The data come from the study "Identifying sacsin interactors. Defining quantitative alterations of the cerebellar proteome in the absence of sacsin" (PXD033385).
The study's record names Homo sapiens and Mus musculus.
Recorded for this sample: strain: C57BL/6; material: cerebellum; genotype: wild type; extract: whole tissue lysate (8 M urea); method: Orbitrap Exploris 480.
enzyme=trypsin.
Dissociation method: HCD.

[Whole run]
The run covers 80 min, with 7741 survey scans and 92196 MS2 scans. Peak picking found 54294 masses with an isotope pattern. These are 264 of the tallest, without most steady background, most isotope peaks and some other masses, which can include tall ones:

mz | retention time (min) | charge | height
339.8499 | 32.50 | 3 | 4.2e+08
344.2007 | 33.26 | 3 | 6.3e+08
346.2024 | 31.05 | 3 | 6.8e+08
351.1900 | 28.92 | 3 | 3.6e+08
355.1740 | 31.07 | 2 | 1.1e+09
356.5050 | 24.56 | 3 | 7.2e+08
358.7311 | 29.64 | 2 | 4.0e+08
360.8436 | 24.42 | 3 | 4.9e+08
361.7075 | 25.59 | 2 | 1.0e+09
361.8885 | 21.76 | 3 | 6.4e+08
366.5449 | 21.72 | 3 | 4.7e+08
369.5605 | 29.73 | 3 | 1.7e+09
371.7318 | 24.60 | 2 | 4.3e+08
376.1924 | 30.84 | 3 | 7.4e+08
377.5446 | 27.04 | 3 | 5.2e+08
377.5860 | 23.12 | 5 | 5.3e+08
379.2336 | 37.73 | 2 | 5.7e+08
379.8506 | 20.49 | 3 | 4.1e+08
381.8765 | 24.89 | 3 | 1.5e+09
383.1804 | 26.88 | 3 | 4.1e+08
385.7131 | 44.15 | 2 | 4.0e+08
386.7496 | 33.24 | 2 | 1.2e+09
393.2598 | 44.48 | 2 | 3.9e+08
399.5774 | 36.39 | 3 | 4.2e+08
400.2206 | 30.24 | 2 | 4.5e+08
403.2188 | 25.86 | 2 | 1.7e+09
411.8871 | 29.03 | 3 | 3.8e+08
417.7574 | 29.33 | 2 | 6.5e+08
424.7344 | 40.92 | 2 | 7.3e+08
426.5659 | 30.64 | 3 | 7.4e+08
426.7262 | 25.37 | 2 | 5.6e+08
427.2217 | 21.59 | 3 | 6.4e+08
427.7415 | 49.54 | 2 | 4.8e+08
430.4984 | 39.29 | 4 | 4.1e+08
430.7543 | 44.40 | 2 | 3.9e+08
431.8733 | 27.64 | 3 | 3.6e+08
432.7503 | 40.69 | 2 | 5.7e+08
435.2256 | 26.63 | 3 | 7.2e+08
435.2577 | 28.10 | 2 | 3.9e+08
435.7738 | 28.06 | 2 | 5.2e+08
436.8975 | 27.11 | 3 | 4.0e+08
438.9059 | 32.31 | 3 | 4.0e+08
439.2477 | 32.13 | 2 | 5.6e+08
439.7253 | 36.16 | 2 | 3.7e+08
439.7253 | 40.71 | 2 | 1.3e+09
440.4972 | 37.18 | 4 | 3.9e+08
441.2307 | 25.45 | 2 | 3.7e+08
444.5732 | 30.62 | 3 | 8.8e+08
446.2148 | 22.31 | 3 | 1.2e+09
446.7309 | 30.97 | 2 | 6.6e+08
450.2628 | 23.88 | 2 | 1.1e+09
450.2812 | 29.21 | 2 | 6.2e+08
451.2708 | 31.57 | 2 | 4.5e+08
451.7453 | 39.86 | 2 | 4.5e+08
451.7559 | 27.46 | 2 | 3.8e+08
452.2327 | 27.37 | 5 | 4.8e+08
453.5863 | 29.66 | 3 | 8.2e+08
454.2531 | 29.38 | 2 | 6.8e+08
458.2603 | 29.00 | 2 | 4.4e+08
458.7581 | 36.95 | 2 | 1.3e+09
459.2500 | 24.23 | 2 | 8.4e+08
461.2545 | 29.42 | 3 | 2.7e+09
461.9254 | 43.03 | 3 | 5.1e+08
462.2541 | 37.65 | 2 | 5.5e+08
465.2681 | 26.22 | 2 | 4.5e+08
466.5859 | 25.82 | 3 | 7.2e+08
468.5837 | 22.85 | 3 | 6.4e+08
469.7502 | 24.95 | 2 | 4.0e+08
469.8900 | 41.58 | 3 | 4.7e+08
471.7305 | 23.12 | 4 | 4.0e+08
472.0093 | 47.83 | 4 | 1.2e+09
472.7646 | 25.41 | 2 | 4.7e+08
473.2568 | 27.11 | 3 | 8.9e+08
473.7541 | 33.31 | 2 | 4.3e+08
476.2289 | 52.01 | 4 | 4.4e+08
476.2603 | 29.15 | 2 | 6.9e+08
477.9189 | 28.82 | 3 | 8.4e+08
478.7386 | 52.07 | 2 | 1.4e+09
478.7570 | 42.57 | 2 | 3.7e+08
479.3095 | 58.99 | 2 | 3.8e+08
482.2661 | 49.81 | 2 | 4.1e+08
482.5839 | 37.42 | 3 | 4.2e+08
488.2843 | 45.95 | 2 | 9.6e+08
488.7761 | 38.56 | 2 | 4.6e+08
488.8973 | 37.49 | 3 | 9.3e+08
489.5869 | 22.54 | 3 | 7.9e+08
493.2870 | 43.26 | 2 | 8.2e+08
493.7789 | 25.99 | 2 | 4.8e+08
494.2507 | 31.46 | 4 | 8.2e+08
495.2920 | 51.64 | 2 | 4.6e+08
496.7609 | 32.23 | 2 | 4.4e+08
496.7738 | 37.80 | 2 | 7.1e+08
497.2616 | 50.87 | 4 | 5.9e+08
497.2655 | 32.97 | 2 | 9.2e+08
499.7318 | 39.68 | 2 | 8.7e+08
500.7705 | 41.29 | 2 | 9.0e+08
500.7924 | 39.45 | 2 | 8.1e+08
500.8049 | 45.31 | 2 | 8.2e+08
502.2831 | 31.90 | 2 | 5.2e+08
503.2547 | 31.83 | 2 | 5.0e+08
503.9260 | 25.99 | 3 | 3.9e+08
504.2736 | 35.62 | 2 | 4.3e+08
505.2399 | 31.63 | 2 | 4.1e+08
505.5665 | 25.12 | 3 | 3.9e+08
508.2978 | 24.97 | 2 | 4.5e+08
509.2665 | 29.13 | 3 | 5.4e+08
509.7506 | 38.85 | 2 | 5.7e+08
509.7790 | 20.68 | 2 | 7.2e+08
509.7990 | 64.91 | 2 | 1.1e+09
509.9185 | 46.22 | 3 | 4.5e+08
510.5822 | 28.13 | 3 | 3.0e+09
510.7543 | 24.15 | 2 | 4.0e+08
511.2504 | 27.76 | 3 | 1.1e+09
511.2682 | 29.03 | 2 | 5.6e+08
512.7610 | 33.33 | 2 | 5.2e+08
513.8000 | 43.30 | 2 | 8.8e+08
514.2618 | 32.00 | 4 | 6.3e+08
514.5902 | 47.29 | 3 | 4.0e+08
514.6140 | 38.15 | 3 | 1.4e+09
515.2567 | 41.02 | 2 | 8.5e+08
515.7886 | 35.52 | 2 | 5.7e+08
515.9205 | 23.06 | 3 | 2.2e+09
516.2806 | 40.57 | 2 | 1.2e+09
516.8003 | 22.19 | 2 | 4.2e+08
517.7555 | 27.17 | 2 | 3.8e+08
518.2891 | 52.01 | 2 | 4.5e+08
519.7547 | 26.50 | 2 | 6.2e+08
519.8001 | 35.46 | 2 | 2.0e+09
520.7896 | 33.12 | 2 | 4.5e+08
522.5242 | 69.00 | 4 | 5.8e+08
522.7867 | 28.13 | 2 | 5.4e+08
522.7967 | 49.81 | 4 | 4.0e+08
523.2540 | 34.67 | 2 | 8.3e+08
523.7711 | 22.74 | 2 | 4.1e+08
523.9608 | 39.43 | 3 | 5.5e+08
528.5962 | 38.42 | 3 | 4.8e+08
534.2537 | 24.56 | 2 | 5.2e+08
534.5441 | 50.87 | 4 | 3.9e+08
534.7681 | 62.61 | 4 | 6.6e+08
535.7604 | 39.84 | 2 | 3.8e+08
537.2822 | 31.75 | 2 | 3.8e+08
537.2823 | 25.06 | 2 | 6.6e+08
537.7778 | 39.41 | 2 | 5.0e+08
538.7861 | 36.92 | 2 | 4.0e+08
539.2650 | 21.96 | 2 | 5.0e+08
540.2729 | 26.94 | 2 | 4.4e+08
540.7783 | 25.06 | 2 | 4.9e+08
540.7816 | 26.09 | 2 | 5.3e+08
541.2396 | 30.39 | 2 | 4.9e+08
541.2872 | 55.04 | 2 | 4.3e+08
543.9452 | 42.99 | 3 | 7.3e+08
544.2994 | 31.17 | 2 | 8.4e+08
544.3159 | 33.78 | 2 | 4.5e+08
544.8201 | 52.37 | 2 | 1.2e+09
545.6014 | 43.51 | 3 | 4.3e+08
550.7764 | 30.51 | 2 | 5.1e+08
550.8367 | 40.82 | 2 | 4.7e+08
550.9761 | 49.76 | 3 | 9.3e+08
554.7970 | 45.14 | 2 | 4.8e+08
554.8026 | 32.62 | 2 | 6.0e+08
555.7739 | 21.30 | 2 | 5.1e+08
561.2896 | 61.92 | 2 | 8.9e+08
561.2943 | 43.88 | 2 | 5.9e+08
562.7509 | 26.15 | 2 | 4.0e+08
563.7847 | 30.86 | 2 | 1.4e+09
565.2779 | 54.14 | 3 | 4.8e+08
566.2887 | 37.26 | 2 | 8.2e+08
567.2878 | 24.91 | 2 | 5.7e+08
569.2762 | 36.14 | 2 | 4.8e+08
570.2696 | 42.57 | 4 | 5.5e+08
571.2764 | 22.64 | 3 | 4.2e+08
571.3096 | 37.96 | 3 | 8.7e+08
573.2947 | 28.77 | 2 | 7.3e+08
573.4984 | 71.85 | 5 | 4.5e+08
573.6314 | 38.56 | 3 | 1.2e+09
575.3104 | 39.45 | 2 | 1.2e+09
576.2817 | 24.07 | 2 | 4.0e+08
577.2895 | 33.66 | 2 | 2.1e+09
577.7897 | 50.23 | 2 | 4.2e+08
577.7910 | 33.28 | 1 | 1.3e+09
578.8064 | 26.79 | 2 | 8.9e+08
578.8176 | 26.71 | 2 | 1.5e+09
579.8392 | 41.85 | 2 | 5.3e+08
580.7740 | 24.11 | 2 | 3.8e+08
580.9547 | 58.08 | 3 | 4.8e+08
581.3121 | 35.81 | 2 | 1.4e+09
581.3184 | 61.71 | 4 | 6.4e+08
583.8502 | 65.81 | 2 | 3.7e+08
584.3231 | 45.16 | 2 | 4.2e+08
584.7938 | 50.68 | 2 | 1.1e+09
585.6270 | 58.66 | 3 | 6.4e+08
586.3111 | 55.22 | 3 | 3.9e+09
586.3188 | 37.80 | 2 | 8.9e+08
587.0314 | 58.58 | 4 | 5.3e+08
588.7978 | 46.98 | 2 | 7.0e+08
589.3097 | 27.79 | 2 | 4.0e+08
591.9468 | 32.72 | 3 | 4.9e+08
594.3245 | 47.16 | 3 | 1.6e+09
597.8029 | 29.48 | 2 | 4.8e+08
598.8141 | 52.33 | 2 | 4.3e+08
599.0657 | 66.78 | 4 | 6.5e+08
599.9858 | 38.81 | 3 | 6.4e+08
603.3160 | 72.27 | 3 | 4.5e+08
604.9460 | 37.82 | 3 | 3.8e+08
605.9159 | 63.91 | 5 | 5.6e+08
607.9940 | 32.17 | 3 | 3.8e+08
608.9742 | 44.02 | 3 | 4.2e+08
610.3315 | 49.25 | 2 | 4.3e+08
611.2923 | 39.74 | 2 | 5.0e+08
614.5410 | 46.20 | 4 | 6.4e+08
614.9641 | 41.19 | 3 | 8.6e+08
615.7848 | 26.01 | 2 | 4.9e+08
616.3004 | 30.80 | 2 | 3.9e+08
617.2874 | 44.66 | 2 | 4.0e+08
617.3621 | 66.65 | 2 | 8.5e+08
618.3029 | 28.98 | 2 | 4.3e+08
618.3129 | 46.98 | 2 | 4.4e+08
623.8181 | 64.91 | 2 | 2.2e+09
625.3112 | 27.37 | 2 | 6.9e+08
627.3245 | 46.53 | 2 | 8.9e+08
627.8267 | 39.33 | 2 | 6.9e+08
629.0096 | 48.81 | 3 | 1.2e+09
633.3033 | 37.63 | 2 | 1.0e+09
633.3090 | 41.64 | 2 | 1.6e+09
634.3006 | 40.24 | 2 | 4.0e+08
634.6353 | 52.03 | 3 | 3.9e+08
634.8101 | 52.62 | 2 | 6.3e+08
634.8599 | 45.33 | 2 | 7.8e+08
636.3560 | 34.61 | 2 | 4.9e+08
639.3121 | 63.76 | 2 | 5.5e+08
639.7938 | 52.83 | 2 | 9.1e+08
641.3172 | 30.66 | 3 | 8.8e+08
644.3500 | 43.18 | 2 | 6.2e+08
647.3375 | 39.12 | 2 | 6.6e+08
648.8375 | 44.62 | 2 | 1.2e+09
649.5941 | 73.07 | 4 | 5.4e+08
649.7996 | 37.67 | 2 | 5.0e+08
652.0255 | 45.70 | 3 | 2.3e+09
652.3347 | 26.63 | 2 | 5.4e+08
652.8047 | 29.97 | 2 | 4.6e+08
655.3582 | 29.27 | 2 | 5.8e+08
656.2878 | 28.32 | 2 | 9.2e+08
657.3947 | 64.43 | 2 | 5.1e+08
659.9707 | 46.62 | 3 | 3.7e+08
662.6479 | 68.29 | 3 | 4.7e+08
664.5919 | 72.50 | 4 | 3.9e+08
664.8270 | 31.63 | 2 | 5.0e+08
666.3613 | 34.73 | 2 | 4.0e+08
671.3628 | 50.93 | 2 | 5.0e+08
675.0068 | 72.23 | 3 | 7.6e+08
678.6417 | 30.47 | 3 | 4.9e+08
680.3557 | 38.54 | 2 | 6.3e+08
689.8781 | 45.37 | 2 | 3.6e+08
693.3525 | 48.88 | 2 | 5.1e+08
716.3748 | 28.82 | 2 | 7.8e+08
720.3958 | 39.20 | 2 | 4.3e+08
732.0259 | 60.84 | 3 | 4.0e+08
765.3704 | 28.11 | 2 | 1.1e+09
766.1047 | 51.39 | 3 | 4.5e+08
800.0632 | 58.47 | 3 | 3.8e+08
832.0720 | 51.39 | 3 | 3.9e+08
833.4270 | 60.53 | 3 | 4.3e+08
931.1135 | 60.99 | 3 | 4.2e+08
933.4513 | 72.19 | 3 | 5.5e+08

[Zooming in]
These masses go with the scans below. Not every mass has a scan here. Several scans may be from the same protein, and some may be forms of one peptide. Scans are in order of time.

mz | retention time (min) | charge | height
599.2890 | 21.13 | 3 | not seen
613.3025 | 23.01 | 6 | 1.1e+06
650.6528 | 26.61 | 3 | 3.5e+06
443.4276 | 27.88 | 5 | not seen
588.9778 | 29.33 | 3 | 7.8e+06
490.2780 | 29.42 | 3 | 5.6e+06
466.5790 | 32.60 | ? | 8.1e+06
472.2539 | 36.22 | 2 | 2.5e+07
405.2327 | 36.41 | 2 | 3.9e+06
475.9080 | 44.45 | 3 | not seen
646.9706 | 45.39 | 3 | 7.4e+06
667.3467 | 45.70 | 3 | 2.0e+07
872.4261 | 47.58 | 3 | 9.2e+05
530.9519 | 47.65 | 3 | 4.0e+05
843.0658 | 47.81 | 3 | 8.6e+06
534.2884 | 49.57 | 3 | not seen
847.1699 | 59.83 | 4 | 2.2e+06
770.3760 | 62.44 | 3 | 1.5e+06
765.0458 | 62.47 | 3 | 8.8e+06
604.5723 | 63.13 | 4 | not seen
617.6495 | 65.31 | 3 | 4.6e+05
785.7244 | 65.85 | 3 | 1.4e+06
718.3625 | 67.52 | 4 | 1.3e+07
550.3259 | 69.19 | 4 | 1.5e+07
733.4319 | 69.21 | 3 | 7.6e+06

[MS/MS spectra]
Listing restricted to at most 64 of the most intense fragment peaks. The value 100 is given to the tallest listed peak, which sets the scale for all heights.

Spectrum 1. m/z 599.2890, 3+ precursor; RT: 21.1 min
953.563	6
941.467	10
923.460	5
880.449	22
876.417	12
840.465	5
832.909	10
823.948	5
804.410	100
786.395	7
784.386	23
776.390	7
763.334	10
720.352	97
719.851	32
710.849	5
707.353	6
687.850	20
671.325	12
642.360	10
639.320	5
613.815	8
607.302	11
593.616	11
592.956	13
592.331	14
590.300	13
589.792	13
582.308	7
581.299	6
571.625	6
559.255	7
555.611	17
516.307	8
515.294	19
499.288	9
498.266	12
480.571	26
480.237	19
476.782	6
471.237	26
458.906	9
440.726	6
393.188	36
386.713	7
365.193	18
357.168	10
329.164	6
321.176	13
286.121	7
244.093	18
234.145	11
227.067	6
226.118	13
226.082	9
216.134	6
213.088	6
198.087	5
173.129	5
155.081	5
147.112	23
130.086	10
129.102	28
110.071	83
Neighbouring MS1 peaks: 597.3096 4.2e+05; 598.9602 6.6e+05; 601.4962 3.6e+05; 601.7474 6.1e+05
Putative peptide: MPGAPETAPGDGAGAGRQR, 0.90
Fragment assignments: 286.121 b3, 386.713 y8^2, 516.307 y4, 555.611 y18^3, 593.616 prec-NH3^3, 607.302 y13^2, 720.352 y15^2, 784.386 y17^2, 832.909 y18^2

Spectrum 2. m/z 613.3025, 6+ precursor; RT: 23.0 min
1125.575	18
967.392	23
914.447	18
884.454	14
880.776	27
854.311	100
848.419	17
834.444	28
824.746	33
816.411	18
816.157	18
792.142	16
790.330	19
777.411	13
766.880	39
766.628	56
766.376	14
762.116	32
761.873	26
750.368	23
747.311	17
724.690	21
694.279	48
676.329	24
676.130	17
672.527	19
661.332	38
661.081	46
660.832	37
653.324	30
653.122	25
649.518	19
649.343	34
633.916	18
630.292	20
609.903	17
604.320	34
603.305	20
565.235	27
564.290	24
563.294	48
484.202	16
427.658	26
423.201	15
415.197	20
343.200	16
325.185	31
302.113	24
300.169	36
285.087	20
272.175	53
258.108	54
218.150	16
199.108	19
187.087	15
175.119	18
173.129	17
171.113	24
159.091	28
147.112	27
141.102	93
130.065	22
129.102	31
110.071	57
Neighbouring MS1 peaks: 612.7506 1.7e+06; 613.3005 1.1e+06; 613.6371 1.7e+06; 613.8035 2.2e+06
Putative peptide: IWDPTPSHTPAGAATPGRGDTPGHATPGHGGATSSARK, 0.90
Fragment assignments: 110.071 imm(H), 129.102 y1-H2O, 147.112 y1, 159.091 imm(W), 272.175 a2, 300.169 b2, 325.185 y6^2, 415.197 b3, 423.201 TPSH internal, 563.294 y12^2, 649.343 y14^2, 724.690 y23^3, 777.411 y8, 824.746 y27^3, 834.444 y9, 848.419 y28^3, 880.776 y29^3, 914.447 y30^3, 1125.575 y12

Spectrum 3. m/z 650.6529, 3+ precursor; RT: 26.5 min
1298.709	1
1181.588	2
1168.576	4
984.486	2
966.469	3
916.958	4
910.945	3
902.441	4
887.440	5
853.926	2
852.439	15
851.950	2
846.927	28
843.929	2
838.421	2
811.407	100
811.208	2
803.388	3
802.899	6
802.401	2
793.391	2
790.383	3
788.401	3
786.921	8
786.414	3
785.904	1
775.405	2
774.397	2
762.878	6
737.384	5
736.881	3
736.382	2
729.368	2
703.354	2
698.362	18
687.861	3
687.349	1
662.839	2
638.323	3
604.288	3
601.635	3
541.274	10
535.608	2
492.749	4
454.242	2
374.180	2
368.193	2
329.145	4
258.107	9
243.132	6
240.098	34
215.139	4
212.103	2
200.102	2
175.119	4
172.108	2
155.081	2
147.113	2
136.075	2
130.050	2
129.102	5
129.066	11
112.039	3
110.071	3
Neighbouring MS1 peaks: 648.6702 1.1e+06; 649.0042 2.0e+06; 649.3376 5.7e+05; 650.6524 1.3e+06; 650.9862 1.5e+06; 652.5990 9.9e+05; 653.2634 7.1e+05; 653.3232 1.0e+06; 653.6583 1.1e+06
Putative peptide: (+42.01)-SQAPEARPSPPSVYHER, 0.99
Fragment assignments: 110.071 imm(H), 130.050 b1, 136.075 imm(Y), 172.108 QA-CO internal, 175.119 y1, 200.102 QA internal, 240.098 b2-H2O, 258.107 b2, 329.145 b3, 454.242 PEAR internal, 492.749 y8^2, 541.274 y14^3, 604.288 y4, 638.323 PEARPS internal, 662.839 y11^2, 698.362 y12^2, 703.354 y5, 762.878 y13^2, 790.383 y6, 802.401 y14-H2O^2, 802.899 y14-NH3^2, 811.407 y14^2, 838.421 y15-NH3^2, 846.927 y15^2, 887.440 y7, 902.441 y16-NH3^2, 910.945 y16^2, 966.469 b9, 984.486 y8, 1168.576 y10

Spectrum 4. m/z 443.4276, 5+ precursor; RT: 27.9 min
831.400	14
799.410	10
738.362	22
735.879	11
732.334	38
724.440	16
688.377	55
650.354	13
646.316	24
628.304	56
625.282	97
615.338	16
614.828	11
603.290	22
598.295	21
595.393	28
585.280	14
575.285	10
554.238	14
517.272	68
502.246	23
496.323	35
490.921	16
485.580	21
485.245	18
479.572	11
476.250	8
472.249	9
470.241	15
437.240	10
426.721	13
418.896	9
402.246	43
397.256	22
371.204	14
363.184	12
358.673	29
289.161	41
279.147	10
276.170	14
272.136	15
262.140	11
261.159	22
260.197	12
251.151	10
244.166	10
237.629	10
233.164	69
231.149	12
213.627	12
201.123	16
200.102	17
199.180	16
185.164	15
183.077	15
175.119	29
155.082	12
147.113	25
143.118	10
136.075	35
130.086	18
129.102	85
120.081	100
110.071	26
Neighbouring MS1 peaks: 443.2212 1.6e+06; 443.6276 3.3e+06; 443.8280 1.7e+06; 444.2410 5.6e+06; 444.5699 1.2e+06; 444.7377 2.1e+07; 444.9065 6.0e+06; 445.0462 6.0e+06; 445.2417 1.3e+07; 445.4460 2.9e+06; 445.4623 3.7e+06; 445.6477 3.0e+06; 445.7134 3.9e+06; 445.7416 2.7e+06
Putative peptide: KFPGIKHEYQANGPEDLNR, 0.99
Fragment assignments: 110.071 imm(H), 120.081 imm(F), 136.075 imm(Y), 175.119 y1, 272.136 y2-NH3, 276.170 b2, 289.161 y2, 363.184 y6-H2O^2, 402.246 y3, 490.921 b13^3, 517.272 y4, 614.828 b10^2, 628.304 y5-H2O, 646.316 y5, 735.879 b13^2

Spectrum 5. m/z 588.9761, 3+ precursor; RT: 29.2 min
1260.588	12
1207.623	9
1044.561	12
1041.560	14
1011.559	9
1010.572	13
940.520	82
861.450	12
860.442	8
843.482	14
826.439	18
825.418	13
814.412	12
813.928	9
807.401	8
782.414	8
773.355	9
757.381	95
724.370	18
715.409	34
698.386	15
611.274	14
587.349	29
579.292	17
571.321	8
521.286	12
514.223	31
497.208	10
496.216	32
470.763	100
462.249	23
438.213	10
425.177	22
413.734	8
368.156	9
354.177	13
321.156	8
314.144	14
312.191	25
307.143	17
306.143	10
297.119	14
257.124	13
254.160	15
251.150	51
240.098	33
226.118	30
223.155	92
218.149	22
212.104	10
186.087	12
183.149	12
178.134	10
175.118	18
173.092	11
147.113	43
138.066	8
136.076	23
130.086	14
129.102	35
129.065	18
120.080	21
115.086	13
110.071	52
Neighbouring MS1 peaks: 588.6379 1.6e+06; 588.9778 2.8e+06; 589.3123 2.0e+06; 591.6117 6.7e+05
Putative peptide: EQGQAPITPQQGQALAK, 0.99
Fragment assignments: 129.102 y1-H2O, 130.086 y1-NH3, 147.113 y1, 186.087 QG internal, 218.149 y2, 226.118 PQ internal, 240.098 b2-H2O, 257.124 QQ internal, 297.119 b3-H2O, 312.191 PIT internal, 314.144 QGQ internal, 354.177 PQQ internal, 425.177 b4-H2O, 462.249 y9-NH3^2, 470.763 y9^2, 496.216 b5-H2O, 514.223 b5, 521.286 y10^2, 587.349 y6, 611.274 b6, 698.386 y7-NH3, 715.409 y7, 807.401 b8-H2O, 826.439 y8-NH3, 940.520 y9, 1041.560 y10

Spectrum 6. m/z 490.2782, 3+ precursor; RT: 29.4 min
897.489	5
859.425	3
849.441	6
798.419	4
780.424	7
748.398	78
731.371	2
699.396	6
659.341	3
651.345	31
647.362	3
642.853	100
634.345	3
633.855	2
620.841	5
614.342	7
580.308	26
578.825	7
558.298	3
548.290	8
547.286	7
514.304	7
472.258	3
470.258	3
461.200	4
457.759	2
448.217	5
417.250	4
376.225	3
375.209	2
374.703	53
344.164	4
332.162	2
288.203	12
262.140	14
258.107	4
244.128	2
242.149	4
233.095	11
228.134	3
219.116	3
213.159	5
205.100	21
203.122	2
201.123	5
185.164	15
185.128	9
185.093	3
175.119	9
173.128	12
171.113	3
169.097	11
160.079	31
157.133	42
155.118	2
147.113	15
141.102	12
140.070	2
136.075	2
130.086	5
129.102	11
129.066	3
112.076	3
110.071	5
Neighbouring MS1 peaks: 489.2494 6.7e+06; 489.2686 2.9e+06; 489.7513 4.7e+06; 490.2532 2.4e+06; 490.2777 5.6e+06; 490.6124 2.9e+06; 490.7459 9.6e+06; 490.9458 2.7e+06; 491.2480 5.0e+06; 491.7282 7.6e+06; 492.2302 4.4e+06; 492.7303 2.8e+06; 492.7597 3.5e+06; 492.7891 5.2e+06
Putative peptide: ALGAEIVRTPTNAR, 0.99
Fragment assignments: 157.133 a2, 175.119 y1, 185.128 b2, 242.149 b3, 258.107 GAE internal, 457.759 y8^2, 514.304 y9^2, 558.298 y5, 578.825 y10^2, 614.342 y11^2, 634.345 y12-NH3^2, 642.853 y12^2, 659.341 y6, 699.396 y13^2, 798.419 y7-NH3, 897.489 y8-NH3
Further peaks fit a co-eluting peptide: MTPAYEIR, charge 2, m/z 490.75; its peaks: 233.095 b2, 288.203 y2, 580.308 y4, 651.345 y5, 748.398 y6, 849.441 y7

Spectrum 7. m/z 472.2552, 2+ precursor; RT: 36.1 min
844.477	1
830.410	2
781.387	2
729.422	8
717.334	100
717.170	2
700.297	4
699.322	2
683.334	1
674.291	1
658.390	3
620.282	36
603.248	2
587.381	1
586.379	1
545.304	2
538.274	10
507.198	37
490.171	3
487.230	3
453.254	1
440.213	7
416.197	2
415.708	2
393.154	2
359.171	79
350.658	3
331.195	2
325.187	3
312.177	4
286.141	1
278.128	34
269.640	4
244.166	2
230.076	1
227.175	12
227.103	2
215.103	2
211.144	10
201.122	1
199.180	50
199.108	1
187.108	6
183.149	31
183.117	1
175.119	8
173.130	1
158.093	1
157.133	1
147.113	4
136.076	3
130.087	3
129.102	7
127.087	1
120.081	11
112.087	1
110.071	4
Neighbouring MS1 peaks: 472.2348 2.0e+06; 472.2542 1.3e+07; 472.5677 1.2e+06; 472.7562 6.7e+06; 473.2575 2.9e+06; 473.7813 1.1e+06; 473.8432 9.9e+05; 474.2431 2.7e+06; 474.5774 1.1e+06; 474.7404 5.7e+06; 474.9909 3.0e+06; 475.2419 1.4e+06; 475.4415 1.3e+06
Putative peptide: LLPLNDCR, 0.99
Fragment assignments: 112.087 imm(R-NH3), 158.093 y1-NH3, 175.119 y1, 183.149 LP-CO internal, 199.180 a2, 211.144 LP internal, 227.175 b2, 230.076 ND internal, 278.128 y2, 325.187 PLN internal, 350.658 y6-NH3^2, 359.171 y6^2, 393.154 y3, 415.708 y7^2, 440.213 PLND internal, 490.171 y4-NH3, 507.198 y4, 603.248 y5-NH3, 620.282 y5, 699.322 y6-H2O, 717.334 y6, 830.410 y7

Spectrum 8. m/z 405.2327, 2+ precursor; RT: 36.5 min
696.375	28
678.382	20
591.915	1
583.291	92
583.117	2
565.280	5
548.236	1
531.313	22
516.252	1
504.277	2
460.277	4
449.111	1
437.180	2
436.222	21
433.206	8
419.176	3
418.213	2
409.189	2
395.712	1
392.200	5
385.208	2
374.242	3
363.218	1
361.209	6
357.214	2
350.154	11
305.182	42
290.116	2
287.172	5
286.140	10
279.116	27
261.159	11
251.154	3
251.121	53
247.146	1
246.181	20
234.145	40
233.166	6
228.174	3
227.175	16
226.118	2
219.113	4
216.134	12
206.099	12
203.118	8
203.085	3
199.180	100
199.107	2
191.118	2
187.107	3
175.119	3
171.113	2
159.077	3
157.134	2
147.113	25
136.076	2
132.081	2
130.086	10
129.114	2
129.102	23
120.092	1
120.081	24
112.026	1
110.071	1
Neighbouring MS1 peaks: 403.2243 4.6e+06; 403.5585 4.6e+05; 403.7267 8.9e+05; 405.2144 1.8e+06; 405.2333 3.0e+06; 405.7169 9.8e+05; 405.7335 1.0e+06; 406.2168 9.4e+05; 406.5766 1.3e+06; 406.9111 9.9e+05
Putative peptide: IIFMASK, 0.99
Fragment assignments: 120.081 imm(F), 129.102 y1-H2O, 130.086 y1-NH3, 147.113 y1, 159.077 AS internal, 199.180 a2, 203.085 MA internal, 216.134 y2-H2O, 227.175 b2, 233.166 IF-CO internal, 234.145 y2, 251.121 FM-CO internal, 261.159 IF internal, 279.116 FM internal, 287.172 y3-H2O, 290.116 MAS internal, 305.182 y3, 350.154 FMA internal, 374.242 b3, 392.200 IFM internal, 418.213 y4-H2O, 436.222 y4, 565.280 y5-H2O, 583.291 y5, 696.375 y6

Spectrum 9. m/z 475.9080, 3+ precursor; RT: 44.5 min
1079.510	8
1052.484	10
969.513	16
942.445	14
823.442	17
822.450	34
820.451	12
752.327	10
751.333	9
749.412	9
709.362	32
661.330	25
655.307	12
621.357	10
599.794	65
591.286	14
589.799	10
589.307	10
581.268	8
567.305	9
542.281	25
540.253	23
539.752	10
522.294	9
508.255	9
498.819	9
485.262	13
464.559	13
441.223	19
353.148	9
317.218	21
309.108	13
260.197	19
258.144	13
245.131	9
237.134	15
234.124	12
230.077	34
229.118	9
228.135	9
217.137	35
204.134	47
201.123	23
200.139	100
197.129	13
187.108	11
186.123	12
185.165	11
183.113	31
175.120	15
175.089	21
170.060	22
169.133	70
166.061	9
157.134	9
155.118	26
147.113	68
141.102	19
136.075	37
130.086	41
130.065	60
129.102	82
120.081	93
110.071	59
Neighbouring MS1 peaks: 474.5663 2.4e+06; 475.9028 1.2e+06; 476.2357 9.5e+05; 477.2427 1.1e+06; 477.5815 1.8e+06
Putative peptide: NIDNFLNRYEK, 0.99
Fragment assignments: 120.081 imm(F), 129.102 y1-H2O, 130.086 y1-NH3, 136.075 imm(Y), 147.113 y1, 200.139 a2, 228.135 b2, 258.144 y2-H2O, 485.262 y7^2, 542.281 y8^2, 591.286 y9-NH3^2, 599.794 y9^2, 709.362 y5, 822.450 y6, 969.513 y7

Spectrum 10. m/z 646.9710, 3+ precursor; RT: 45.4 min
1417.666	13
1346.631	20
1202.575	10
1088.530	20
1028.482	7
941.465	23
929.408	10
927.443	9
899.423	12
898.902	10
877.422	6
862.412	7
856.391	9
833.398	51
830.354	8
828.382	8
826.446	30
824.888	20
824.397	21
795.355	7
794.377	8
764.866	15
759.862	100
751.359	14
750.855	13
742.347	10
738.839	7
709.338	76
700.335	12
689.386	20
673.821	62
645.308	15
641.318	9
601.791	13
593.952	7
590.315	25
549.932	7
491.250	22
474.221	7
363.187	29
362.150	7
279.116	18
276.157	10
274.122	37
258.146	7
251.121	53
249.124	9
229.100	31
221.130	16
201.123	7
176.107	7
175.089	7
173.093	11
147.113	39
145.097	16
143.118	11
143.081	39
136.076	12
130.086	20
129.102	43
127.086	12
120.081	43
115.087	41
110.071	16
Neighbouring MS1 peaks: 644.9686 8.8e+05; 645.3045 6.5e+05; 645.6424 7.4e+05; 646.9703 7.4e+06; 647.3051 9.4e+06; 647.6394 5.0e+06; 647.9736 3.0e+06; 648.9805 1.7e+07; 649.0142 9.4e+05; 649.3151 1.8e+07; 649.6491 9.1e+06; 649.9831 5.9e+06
Putative peptide: AAMFTAGSNFN(+0.98)HVVQSEK, 0.99
Fragment assignments: 110.071 imm(H), 115.087 a2, 120.081 imm(F), 129.102 y1-H2O, 130.086 y1-NH3, 143.081 b2, 147.113 y1, 173.093 y3-H2O^2, 221.130 FT-CO internal, 249.124 FT internal, 251.121 MF-CO internal, 258.146 y2-H2O, 274.122 b3, 276.157 y2, 279.116 MF internal, 363.187 y3, 474.221 y4-NH3, 491.250 y4, 590.315 y5, 601.791 y10^2, 645.308 y11^2, 673.821 y12^2, 689.386 y6, 700.335 y13-H2O^2, 709.338 y13^2, 750.855 y14-H2O^2, 751.359 y14-NH3^2, 759.862 y14^2, 824.397 y15-H2O^2, 824.888 y15-NH3^2, 826.446 y7, 833.398 y15^2, 898.902 y16^2, 941.465 y8, 1088.530 y9, 1202.575 y10, 1346.631 y12, 1417.666 y13

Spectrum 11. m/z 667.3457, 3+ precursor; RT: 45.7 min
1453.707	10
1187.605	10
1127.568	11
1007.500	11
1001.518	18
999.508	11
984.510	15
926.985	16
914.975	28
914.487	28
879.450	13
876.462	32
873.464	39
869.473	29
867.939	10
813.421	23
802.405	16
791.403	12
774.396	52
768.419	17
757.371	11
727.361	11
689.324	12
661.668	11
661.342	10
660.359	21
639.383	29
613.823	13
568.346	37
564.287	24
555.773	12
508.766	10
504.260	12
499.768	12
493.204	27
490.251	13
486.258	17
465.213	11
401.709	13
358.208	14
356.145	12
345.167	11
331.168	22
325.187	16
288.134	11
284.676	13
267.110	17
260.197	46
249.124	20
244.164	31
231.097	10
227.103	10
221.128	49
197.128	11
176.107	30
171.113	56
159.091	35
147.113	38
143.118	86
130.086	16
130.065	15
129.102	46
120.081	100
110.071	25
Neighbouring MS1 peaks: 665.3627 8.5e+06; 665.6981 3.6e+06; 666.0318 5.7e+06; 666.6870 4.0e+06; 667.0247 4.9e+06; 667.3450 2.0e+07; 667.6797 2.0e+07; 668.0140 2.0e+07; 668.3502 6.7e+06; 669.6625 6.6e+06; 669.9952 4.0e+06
Putative peptide: FTGIKHEWQVNGLDDIK, 0.99
Fragment assignments: 110.071 imm(H), 120.081 imm(F), 129.102 y1-H2O, 130.086 y1-NH3, 143.118 GI-CO internal, 147.113 y1, 159.091 imm(W), 171.113 GI internal, 221.128 a2, 249.124 b2, 260.197 y2, 267.110 HE internal, 288.134 b3-H2O, 490.251 y4, 555.773 b9-NH3^2, 564.287 b9^2, 613.823 b10^2, 660.359 y6, 661.342 prec-H2O^3, 661.668 prec-NH3^3, 727.361 y12^2, 757.371 y7-NH3, 774.396 y7, 791.403 y13^2, 813.421 b7, 867.939 y15-NH3^2, 873.464 y8, 876.462 y15^2, 926.985 y16^2, 984.510 y9-NH3, 999.508 b8, 1001.518 y9, 1127.568 b9, 1187.605 y10, 1453.707 y12

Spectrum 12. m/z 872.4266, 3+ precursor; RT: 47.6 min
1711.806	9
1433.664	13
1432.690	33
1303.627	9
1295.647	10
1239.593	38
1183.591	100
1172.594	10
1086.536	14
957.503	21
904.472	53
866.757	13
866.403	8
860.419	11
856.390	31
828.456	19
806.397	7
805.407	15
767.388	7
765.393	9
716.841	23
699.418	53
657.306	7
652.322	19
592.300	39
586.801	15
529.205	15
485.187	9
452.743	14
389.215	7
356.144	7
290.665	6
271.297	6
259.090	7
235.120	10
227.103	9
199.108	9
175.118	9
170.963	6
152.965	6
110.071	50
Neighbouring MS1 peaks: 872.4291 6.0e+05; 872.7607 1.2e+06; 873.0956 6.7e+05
Putative peptide: HPDRWIVPGGGMEPEEEPSVAAVR, 0.99
Fragment assignments: 110.071 imm(H), 175.118 y1, 199.108 EP-CO internal, 227.103 EP internal, 235.120 b2, 259.090 EE internal, 356.144 EPE internal, 452.743 b7^2, 485.187 EPEE internal, 529.205 PGGGME internal, 586.801 b11^2, 592.300 y11^2, 652.322 b12^2, 699.418 y7, 716.841 b13^2, 805.407 b6, 828.456 y8, 856.390 y17^2, 866.757 prec-NH3^3, 904.472 b7, 957.503 y9, 1086.536 y10, 1172.594 b11, 1183.591 y11, 1239.593 y23^2, 1303.627 b12, 1432.690 b13, 1711.806 y17

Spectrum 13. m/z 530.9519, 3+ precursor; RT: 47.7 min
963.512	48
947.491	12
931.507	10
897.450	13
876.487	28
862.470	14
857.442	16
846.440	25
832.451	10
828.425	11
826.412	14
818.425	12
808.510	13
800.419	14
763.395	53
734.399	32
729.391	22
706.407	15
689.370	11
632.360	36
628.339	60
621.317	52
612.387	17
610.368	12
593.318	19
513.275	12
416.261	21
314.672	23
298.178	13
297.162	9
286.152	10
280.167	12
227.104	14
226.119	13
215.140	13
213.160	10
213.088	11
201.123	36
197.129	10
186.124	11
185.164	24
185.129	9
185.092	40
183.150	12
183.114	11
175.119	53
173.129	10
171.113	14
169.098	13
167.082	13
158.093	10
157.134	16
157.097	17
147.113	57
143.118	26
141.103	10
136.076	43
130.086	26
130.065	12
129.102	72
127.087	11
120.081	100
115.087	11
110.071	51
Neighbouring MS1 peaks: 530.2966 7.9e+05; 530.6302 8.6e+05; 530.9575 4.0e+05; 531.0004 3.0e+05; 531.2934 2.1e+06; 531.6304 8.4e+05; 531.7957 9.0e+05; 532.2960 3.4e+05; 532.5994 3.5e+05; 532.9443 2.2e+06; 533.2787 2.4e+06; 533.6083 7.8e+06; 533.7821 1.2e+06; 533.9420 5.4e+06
Putative peptide: YRMGLIQTPDQLR, 0.99
Fragment assignments: 136.076 imm(Y), 158.093 y1-NH3, 175.119 y1, 314.672 y5^2, 416.261 y3, 513.275 y4-H2O, 593.318 a5, 621.317 b5, 628.339 y5, 706.407 a6, 729.391 y6, 734.399 b6, 857.442 y7, 862.470 b7, 963.512 b8

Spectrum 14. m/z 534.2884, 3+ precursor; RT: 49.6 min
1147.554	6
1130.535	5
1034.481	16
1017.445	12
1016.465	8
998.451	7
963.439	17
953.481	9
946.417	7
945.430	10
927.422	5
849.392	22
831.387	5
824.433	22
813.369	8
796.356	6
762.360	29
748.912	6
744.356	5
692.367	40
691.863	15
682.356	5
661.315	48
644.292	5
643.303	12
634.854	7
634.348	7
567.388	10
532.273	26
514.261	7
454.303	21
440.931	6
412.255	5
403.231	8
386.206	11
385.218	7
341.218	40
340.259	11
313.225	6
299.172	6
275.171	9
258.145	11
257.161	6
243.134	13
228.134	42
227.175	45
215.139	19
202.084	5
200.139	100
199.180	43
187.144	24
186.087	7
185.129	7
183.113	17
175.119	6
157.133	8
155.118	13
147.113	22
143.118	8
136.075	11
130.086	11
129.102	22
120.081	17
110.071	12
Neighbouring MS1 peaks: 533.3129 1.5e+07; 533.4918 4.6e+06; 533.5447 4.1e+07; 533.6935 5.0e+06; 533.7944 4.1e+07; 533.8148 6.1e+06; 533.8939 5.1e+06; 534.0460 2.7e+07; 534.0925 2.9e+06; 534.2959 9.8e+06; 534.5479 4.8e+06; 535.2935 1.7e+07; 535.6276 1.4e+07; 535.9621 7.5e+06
Putative peptide: NLLLLANSTEEQQK, 0.99
Fragment assignments: 129.102 y1-H2O, 130.086 y1-NH3, 147.113 y1, 157.133 LA-CO internal, 185.129 LA internal, 186.087 AN internal, 199.180 LL-CO internal, 200.139 a2, 202.084 NS internal, 227.175 LL internal, 228.134 b2, 257.161 y2-H2O, 258.145 y2-NH3, 275.171 y2, 299.172 LAN internal, 313.225 a3, 340.259 LLL internal, 341.218 b3, 385.218 y3-H2O, 386.206 y3-NH3, 403.231 y3, 412.255 LLAN internal, 454.303 b4, 514.261 y4-H2O, 532.273 y4, 567.388 b5, 643.303 y5-H2O, 644.292 y5-NH3, 661.315 y5, 744.356 y6-H2O, 762.360 y6, 831.387 y7-H2O, 849.392 y7, 945.430 y8-H2O, 946.417 y8-NH3, 963.439 y8, 1016.465 y9-H2O, 1017.445 y9-NH3, 1034.481 y9, 1130.535 y10-NH3, 1147.554 y10

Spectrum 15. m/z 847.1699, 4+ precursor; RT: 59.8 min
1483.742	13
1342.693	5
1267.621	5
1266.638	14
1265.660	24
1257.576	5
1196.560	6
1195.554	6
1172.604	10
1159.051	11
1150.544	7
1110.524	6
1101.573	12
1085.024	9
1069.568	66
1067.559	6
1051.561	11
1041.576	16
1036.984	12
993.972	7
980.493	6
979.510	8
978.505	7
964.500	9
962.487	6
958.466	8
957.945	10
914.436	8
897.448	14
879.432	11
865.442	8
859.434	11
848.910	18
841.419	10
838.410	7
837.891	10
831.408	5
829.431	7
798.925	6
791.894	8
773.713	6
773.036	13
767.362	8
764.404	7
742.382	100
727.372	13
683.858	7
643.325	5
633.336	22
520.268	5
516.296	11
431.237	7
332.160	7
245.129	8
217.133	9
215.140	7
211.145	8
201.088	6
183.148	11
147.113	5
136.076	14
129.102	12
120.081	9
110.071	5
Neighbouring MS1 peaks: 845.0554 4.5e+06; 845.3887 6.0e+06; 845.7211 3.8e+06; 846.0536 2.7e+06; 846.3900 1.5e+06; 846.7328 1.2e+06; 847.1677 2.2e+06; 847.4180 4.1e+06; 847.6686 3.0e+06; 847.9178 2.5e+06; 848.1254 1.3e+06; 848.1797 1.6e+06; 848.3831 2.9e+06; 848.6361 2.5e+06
Putative peptide: EALPRYEPIPFSASMNESTPTGITDHIAQGR, 0.99
Fragment assignments: 110.071 imm(H), 120.081 imm(F), 136.076 imm(Y), 183.148 LP-CO internal, 201.088 b2, 211.145 LP internal, 215.140 IT internal, 217.133 PF-CO internal, 245.129 PF internal, 332.160 PFS internal, 431.237 y4, 633.336 y12^2, 643.325 PRYEP internal, 683.858 y13^2, 727.372 y14^2, 773.036 y22^3, 791.894 y15^2, 841.419 b7-H2O, 848.910 y16^2, 859.434 b7, 879.432 y8-H2O, 897.448 y8, 914.436 y17^2, 957.945 y18^2, 1036.984 y20^2, 1041.576 a9, 1051.561 b9-H2O, 1067.559 y10, 1069.568 b9, 1110.524 y21^2, 1150.544 y22-NH3^2, 1159.051 y22^2, 1265.660 y12

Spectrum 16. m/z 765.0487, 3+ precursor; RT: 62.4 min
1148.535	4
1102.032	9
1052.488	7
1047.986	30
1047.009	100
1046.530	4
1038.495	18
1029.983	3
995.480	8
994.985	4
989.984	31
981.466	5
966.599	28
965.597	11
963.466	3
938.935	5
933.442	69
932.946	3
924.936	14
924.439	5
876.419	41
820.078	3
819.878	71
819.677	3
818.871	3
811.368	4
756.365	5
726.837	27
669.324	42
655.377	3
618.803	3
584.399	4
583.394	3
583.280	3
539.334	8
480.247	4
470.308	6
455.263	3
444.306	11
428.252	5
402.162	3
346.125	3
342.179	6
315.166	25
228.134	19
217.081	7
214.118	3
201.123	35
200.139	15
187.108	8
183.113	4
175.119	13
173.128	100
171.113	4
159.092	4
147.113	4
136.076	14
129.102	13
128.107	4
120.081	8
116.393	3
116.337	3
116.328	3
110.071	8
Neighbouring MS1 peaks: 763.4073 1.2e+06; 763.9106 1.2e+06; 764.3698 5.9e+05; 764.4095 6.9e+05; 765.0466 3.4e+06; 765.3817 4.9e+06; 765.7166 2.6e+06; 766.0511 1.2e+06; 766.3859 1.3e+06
Putative peptide: TVNLNLWDTAGQEEYDRLR, 0.90
Fragment assignments: 136.076 imm(Y), 159.092 imm(W), 173.128 a2, 175.119 y1, 183.113 b2-H2O, 200.139 NL-CO internal, 201.123 b2, 214.118 VN internal, 217.081 DT internal, 228.134 NL internal, 315.166 b3, 342.179 NLN internal, 428.252 b4, 444.306 y3, 455.263 NLNL internal, 583.280 y9^2, 618.803 y10^2, 655.377 b6, 669.324 y11^2, 726.837 y12^2, 811.368 y13-NH3^2, 819.878 y13^2, 876.419 y14^2, 924.439 y15-H2O^2, 924.936 y15-NH3^2, 933.442 y15^2, 981.466 y16-NH3^2, 989.984 y16^2, 1038.495 y17-NH3^2, 1047.009 y17^2, 1148.535 y9-NH3

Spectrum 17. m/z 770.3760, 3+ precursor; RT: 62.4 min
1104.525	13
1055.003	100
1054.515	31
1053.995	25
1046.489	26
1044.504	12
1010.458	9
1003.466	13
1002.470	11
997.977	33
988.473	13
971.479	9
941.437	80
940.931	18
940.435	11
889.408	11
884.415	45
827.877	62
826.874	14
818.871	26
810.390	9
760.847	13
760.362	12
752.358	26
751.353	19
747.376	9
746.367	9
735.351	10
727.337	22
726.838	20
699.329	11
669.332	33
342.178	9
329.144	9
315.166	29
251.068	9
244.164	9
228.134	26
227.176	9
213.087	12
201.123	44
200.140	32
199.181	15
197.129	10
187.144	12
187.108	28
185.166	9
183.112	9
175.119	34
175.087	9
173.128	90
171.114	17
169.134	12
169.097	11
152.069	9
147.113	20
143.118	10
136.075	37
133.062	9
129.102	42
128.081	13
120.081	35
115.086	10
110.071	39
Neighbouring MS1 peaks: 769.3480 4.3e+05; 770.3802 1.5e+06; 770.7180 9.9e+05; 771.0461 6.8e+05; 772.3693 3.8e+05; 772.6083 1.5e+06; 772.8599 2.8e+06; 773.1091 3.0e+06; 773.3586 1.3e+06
Compared with scan 16, this peptide measures about 15.98 Da heavier. The peaks in common include scan 16's b2, b3, y1, y11^2 and y12^2. Shifted by that mass, divided by the ion's charge: that scan's y13^2 to 827.877, y14^2 to 884.415, y15^2 to 941.437, y16^2 to 997.977, y17^2 to 1055.003.
Putative peptide: TVNLNLW(+15.99)DTAGQEEYDRLR, 0.90
Fragment assignments: 136.075 imm(Y), 173.128 a2, 175.119 y1, 183.112 b2-H2O, 200.140 NL-CO internal, 201.123 b2, 228.134 NL internal, 315.166 b3, 342.178 NLN internal, 669.332 y11^2, 726.838 y12^2, 727.337 y12^2 M+1, 818.871 y13-H2O^2, 827.877 y13^2, 884.415 y14^2, 941.437 y15^2, 997.977 y16^2, 1002.470 b17-H2O^2, 1046.489 y17-NH3^2, 1055.003 y17^2, 1104.525 y18^2

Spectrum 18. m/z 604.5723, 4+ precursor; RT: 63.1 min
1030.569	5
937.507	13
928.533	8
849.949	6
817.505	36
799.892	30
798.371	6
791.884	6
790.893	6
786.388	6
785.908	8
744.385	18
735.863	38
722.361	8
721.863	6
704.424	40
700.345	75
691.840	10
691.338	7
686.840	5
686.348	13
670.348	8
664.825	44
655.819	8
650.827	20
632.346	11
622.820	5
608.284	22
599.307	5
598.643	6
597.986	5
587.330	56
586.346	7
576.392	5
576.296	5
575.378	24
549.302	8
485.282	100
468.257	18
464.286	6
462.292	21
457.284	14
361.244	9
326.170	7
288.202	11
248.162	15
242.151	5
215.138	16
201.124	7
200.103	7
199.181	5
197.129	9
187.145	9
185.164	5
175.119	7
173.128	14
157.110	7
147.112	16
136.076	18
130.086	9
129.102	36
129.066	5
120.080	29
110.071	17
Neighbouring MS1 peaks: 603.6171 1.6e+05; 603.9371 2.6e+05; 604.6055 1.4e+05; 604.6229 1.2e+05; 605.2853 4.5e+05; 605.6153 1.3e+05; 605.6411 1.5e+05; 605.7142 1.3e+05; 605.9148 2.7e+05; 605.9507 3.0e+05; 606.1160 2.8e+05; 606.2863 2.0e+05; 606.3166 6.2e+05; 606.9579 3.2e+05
Putative peptide: KQDLQDERDSLAAQLEITLTK, 0.99
Fragment assignments: 120.080 b2-H2O^2, 129.102 y1-H2O, 130.086 y1-NH3, 147.112 y1, 173.128 SL-CO internal, 187.145 IT-CO internal, 197.129 IT-H2O internal, 200.103 AQ internal, 201.124 SL internal, 215.138 IT internal, 242.151 LQ internal, 248.162 y2, 361.244 y3, 462.292 y4, 575.378 y5, 608.284 b10^2, 655.819 b11-H2O^2, 664.825 b11^2, 691.338 b12-H2O^2, 691.840 b12-H2O^2 M+1, 700.345 b12^2, 704.424 y6, 735.863 b13^2, 790.893 b14-H2O^2, 799.892 b14^2, 817.505 y7, 928.533 y8-NH3

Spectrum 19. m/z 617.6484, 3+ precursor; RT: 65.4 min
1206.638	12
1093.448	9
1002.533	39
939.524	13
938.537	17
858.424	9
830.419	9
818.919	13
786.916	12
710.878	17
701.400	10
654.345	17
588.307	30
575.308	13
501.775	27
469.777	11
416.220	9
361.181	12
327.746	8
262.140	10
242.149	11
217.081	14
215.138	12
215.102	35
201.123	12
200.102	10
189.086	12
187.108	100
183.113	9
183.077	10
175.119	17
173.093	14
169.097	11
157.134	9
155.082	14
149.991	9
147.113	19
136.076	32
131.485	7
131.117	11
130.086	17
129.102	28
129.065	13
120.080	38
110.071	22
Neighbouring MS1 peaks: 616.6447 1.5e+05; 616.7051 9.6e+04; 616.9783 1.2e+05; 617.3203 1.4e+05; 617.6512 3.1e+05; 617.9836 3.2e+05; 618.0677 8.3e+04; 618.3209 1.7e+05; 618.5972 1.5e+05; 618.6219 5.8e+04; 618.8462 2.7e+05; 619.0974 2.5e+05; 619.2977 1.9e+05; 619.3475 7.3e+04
Putative peptide: DVSELTGFPEM(+15.99)LGGRVK, 0.90
Fragment assignments: 120.080 imm(F), 129.102 y1-H2O, 130.086 y1-NH3, 147.113 y1, 187.108 a2, 189.086 SE-CO internal, 215.102 b2, 215.138 LT internal, 217.081 SE internal, 469.777 y9-CH4SO^2, 501.775 y9^2, 575.308 y10^2, 654.345 y12^2, 710.878 y13^2, 818.919 y15^2, 938.537 y9-CH4SO, 1002.533 y9, 1206.638 y11

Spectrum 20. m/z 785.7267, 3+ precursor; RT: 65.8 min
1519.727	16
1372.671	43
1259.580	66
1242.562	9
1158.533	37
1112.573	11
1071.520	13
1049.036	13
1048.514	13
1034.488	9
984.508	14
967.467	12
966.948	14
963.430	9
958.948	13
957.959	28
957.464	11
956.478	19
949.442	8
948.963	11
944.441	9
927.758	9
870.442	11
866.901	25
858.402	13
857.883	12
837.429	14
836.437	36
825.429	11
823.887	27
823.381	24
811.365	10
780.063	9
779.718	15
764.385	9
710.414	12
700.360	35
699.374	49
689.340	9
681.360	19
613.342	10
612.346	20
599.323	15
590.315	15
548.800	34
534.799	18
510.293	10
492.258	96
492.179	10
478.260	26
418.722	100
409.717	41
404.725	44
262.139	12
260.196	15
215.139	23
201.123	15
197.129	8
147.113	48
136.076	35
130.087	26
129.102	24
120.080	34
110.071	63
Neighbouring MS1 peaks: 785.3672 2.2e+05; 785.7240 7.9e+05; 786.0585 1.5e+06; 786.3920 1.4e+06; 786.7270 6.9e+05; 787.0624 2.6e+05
Putative peptide: GRGELVSHFLTSDMDSLSYLK, 0.99
Fragment assignments: 110.071 imm(H), 120.080 imm(F), 129.102 y1-H2O, 130.087 y1-NH3, 136.076 imm(Y), 147.113 y1, 197.129 LT-H2O internal, 201.123 SL internal, 215.139 LT internal, 260.196 y2, 409.717 b8-H2O^2, 418.722 b8^2, 492.258 b9^2, 510.293 y4, 548.800 b10^2, 590.315 b11-H2O^2, 599.323 b11^2, 612.346 b6, 681.360 b7-H2O, 699.374 b7, 700.360 b13^2, 710.414 y6, 779.718 prec-H2O^3, 780.063 prec-NH3^3, 823.381 b15^2, 823.887 b15^2 M+1, 825.429 y7, 836.437 b8, 857.883 b16-H2O^2, 866.901 b16^2, 956.478 y8, 957.959 b18-H2O^2, 966.948 b18^2, 1034.488 y18-NH3^2, 1158.533 y10, 1242.562 y11-NH3, 1259.580 y11, 1372.671 y12, 1519.727 y13

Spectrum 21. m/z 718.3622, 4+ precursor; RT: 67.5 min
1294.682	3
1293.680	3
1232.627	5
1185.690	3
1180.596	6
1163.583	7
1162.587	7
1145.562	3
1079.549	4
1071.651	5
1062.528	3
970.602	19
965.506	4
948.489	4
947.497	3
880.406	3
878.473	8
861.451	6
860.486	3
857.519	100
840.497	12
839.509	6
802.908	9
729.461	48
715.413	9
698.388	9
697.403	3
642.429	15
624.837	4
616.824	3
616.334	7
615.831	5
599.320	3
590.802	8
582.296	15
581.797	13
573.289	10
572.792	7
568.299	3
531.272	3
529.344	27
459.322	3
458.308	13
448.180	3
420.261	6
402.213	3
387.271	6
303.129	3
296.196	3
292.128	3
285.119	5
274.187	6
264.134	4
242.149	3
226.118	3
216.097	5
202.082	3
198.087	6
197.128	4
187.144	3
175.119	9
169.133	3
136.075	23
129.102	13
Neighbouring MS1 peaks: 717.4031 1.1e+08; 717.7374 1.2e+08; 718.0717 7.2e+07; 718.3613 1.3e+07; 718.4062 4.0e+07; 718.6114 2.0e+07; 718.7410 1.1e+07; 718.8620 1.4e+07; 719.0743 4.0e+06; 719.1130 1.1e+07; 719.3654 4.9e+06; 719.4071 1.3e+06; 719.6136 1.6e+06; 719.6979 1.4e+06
Putative peptide: GHNGWVTQIATTPQFPDMILSASRDK, 0.60
Fragment assignments: 129.102 y1-H2O, 568.299 y10^2, 616.824 y11^2, 802.908 y14^2, 880.406 b8, 1232.627 y11
Further peaks fit a co-eluting peptide: QYKPVVYSNTIQSLAAIVR, charge 3, m/z 717.40; its peaks: 175.119 y1, 274.187 y2, 292.128 b2, 387.271 y3, 458.308 y4, 529.344 y5, 642.429 y6, 715.413 b6, 729.461 y7, 857.519 y8, 878.473 b7, 965.506 b8, 970.602 y9, 1071.651 y10, 1079.549 b9, 1180.596 b10, 1185.690 y11, 1293.680 b11

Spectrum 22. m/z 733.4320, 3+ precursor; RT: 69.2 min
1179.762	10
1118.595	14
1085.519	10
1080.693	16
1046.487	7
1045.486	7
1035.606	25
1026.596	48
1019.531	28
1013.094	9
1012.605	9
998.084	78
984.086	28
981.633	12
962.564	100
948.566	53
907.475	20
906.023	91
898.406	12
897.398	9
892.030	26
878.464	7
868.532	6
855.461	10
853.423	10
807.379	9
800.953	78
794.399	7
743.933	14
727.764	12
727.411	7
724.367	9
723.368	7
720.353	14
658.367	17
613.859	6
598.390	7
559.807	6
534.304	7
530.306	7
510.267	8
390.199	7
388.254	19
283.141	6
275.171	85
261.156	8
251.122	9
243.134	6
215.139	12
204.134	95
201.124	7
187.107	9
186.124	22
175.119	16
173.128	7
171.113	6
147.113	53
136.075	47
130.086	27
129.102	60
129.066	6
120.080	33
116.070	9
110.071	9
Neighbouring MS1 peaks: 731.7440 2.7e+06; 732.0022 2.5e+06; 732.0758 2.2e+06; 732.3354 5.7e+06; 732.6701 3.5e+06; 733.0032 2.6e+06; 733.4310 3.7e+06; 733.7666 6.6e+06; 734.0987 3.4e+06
Putative peptide: MFLRGDSVIVVLRNPLIAGK, 0.99
Fragment assignments: 120.080 imm(F), 129.066 AG internal, 129.102 y1-H2O, 130.086 y1-NH3, 147.113 y1, 186.124 y2-H2O, 187.107 y2-NH3, 204.134 y2, 251.122 a2, 275.171 y3, 388.254 y4, 510.267 b9^2, 559.807 b10^2, 598.390 y6, 720.353 b6, 727.764 prec-NH3^3, 743.933 b13^2, 800.953 b14^2, 807.379 b7, 868.532 y8, 906.023 b16^2, 962.564 b17^2, 981.633 y9, 998.084 b18^2, 1019.531 b9, 1026.596 b19^2, 1080.693 y10, 1118.595 b10, 1179.762 y11

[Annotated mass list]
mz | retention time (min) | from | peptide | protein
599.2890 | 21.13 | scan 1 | MPGAPETAPGDGAGAGRQR | a variant or close relative of Rock2
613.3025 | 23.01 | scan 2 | IWDPTPSHTPAGAATPGRGDTPGHATPGHGGATSSARK | Sf3b1
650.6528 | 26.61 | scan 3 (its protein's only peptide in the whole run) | (+42.01)-SQAPEARPSPPSVYHER | Josd2 (rests on one peptide)
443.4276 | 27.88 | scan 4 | KFPGIKHEYQANGPEDLNR | Dstn
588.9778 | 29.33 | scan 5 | EQGQAPITPQQGQALAK | Rhog
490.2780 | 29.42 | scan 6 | ALGAEIVRTPTNAR | Cbs
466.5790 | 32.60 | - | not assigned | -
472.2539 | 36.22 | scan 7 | LLPLNDCR | Cfl2
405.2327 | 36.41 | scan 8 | IIFMASK | Supt16h
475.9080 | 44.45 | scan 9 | NIDNFLNRYEK | Rock2
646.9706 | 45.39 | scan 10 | AAMFTAGSNFN(+0.98)HVVQSEK | Icmt
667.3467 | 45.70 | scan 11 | FTGIKHEWQVNGLDDIK | Cfl2
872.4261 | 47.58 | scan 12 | HPDRWIVPGGGMEPEEEPSVAAVR | Nudt3
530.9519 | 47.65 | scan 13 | YRMGLIQTPDQLR | Ptpn2
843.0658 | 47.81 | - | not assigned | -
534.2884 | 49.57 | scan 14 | NLLLLANSTEEQQK | Rock2
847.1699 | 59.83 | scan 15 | EALPRYEPIPFSASMNESTPTGITDHIAQGR | a variant or close relative of Ociad1
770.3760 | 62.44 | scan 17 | TVNLNLW(+15.99)DTAGQEEYDRLR | Rhog
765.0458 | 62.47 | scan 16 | TVNLNLWDTAGQEEYDRLR | Rhog
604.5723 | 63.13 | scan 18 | KQDLQDERDSLAAQLEITLTK | Rock2
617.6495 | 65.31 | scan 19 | DVSELTGFPEM(+15.99)LGGRVK | Atic
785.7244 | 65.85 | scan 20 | GRGELVSHFLTSDMDSLSYLK | Tango2
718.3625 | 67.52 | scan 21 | GHNGWVTQIATTPQFPDMILSASRDK (uncertain) | Rack1, if the peptide is right
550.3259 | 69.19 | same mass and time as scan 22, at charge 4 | MFLRGDSVIVVLRNPLIAGK | Snrpd2
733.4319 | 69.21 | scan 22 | MFLRGDSVIVVLRNPLIAGK | Snrpd2

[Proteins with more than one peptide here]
- Scans 1, 9, 14 and 18: 4 peptides of Rho-associated protein kinase 2 (Rock2, P70336) or of its close relatives.
- Scans 5, 16 and 17: 2 peptides of Rho-related GTP-binding protein RhoG (Rhog, P84096). These scans cover residues 50-68 and 131-147 of its 191 residues.
- Scans 7 and 11: 2 peptides of Cofilin-2 (Cfl2, P45591). These scans cover residues 74-81 and 128-144 of its 166 residues.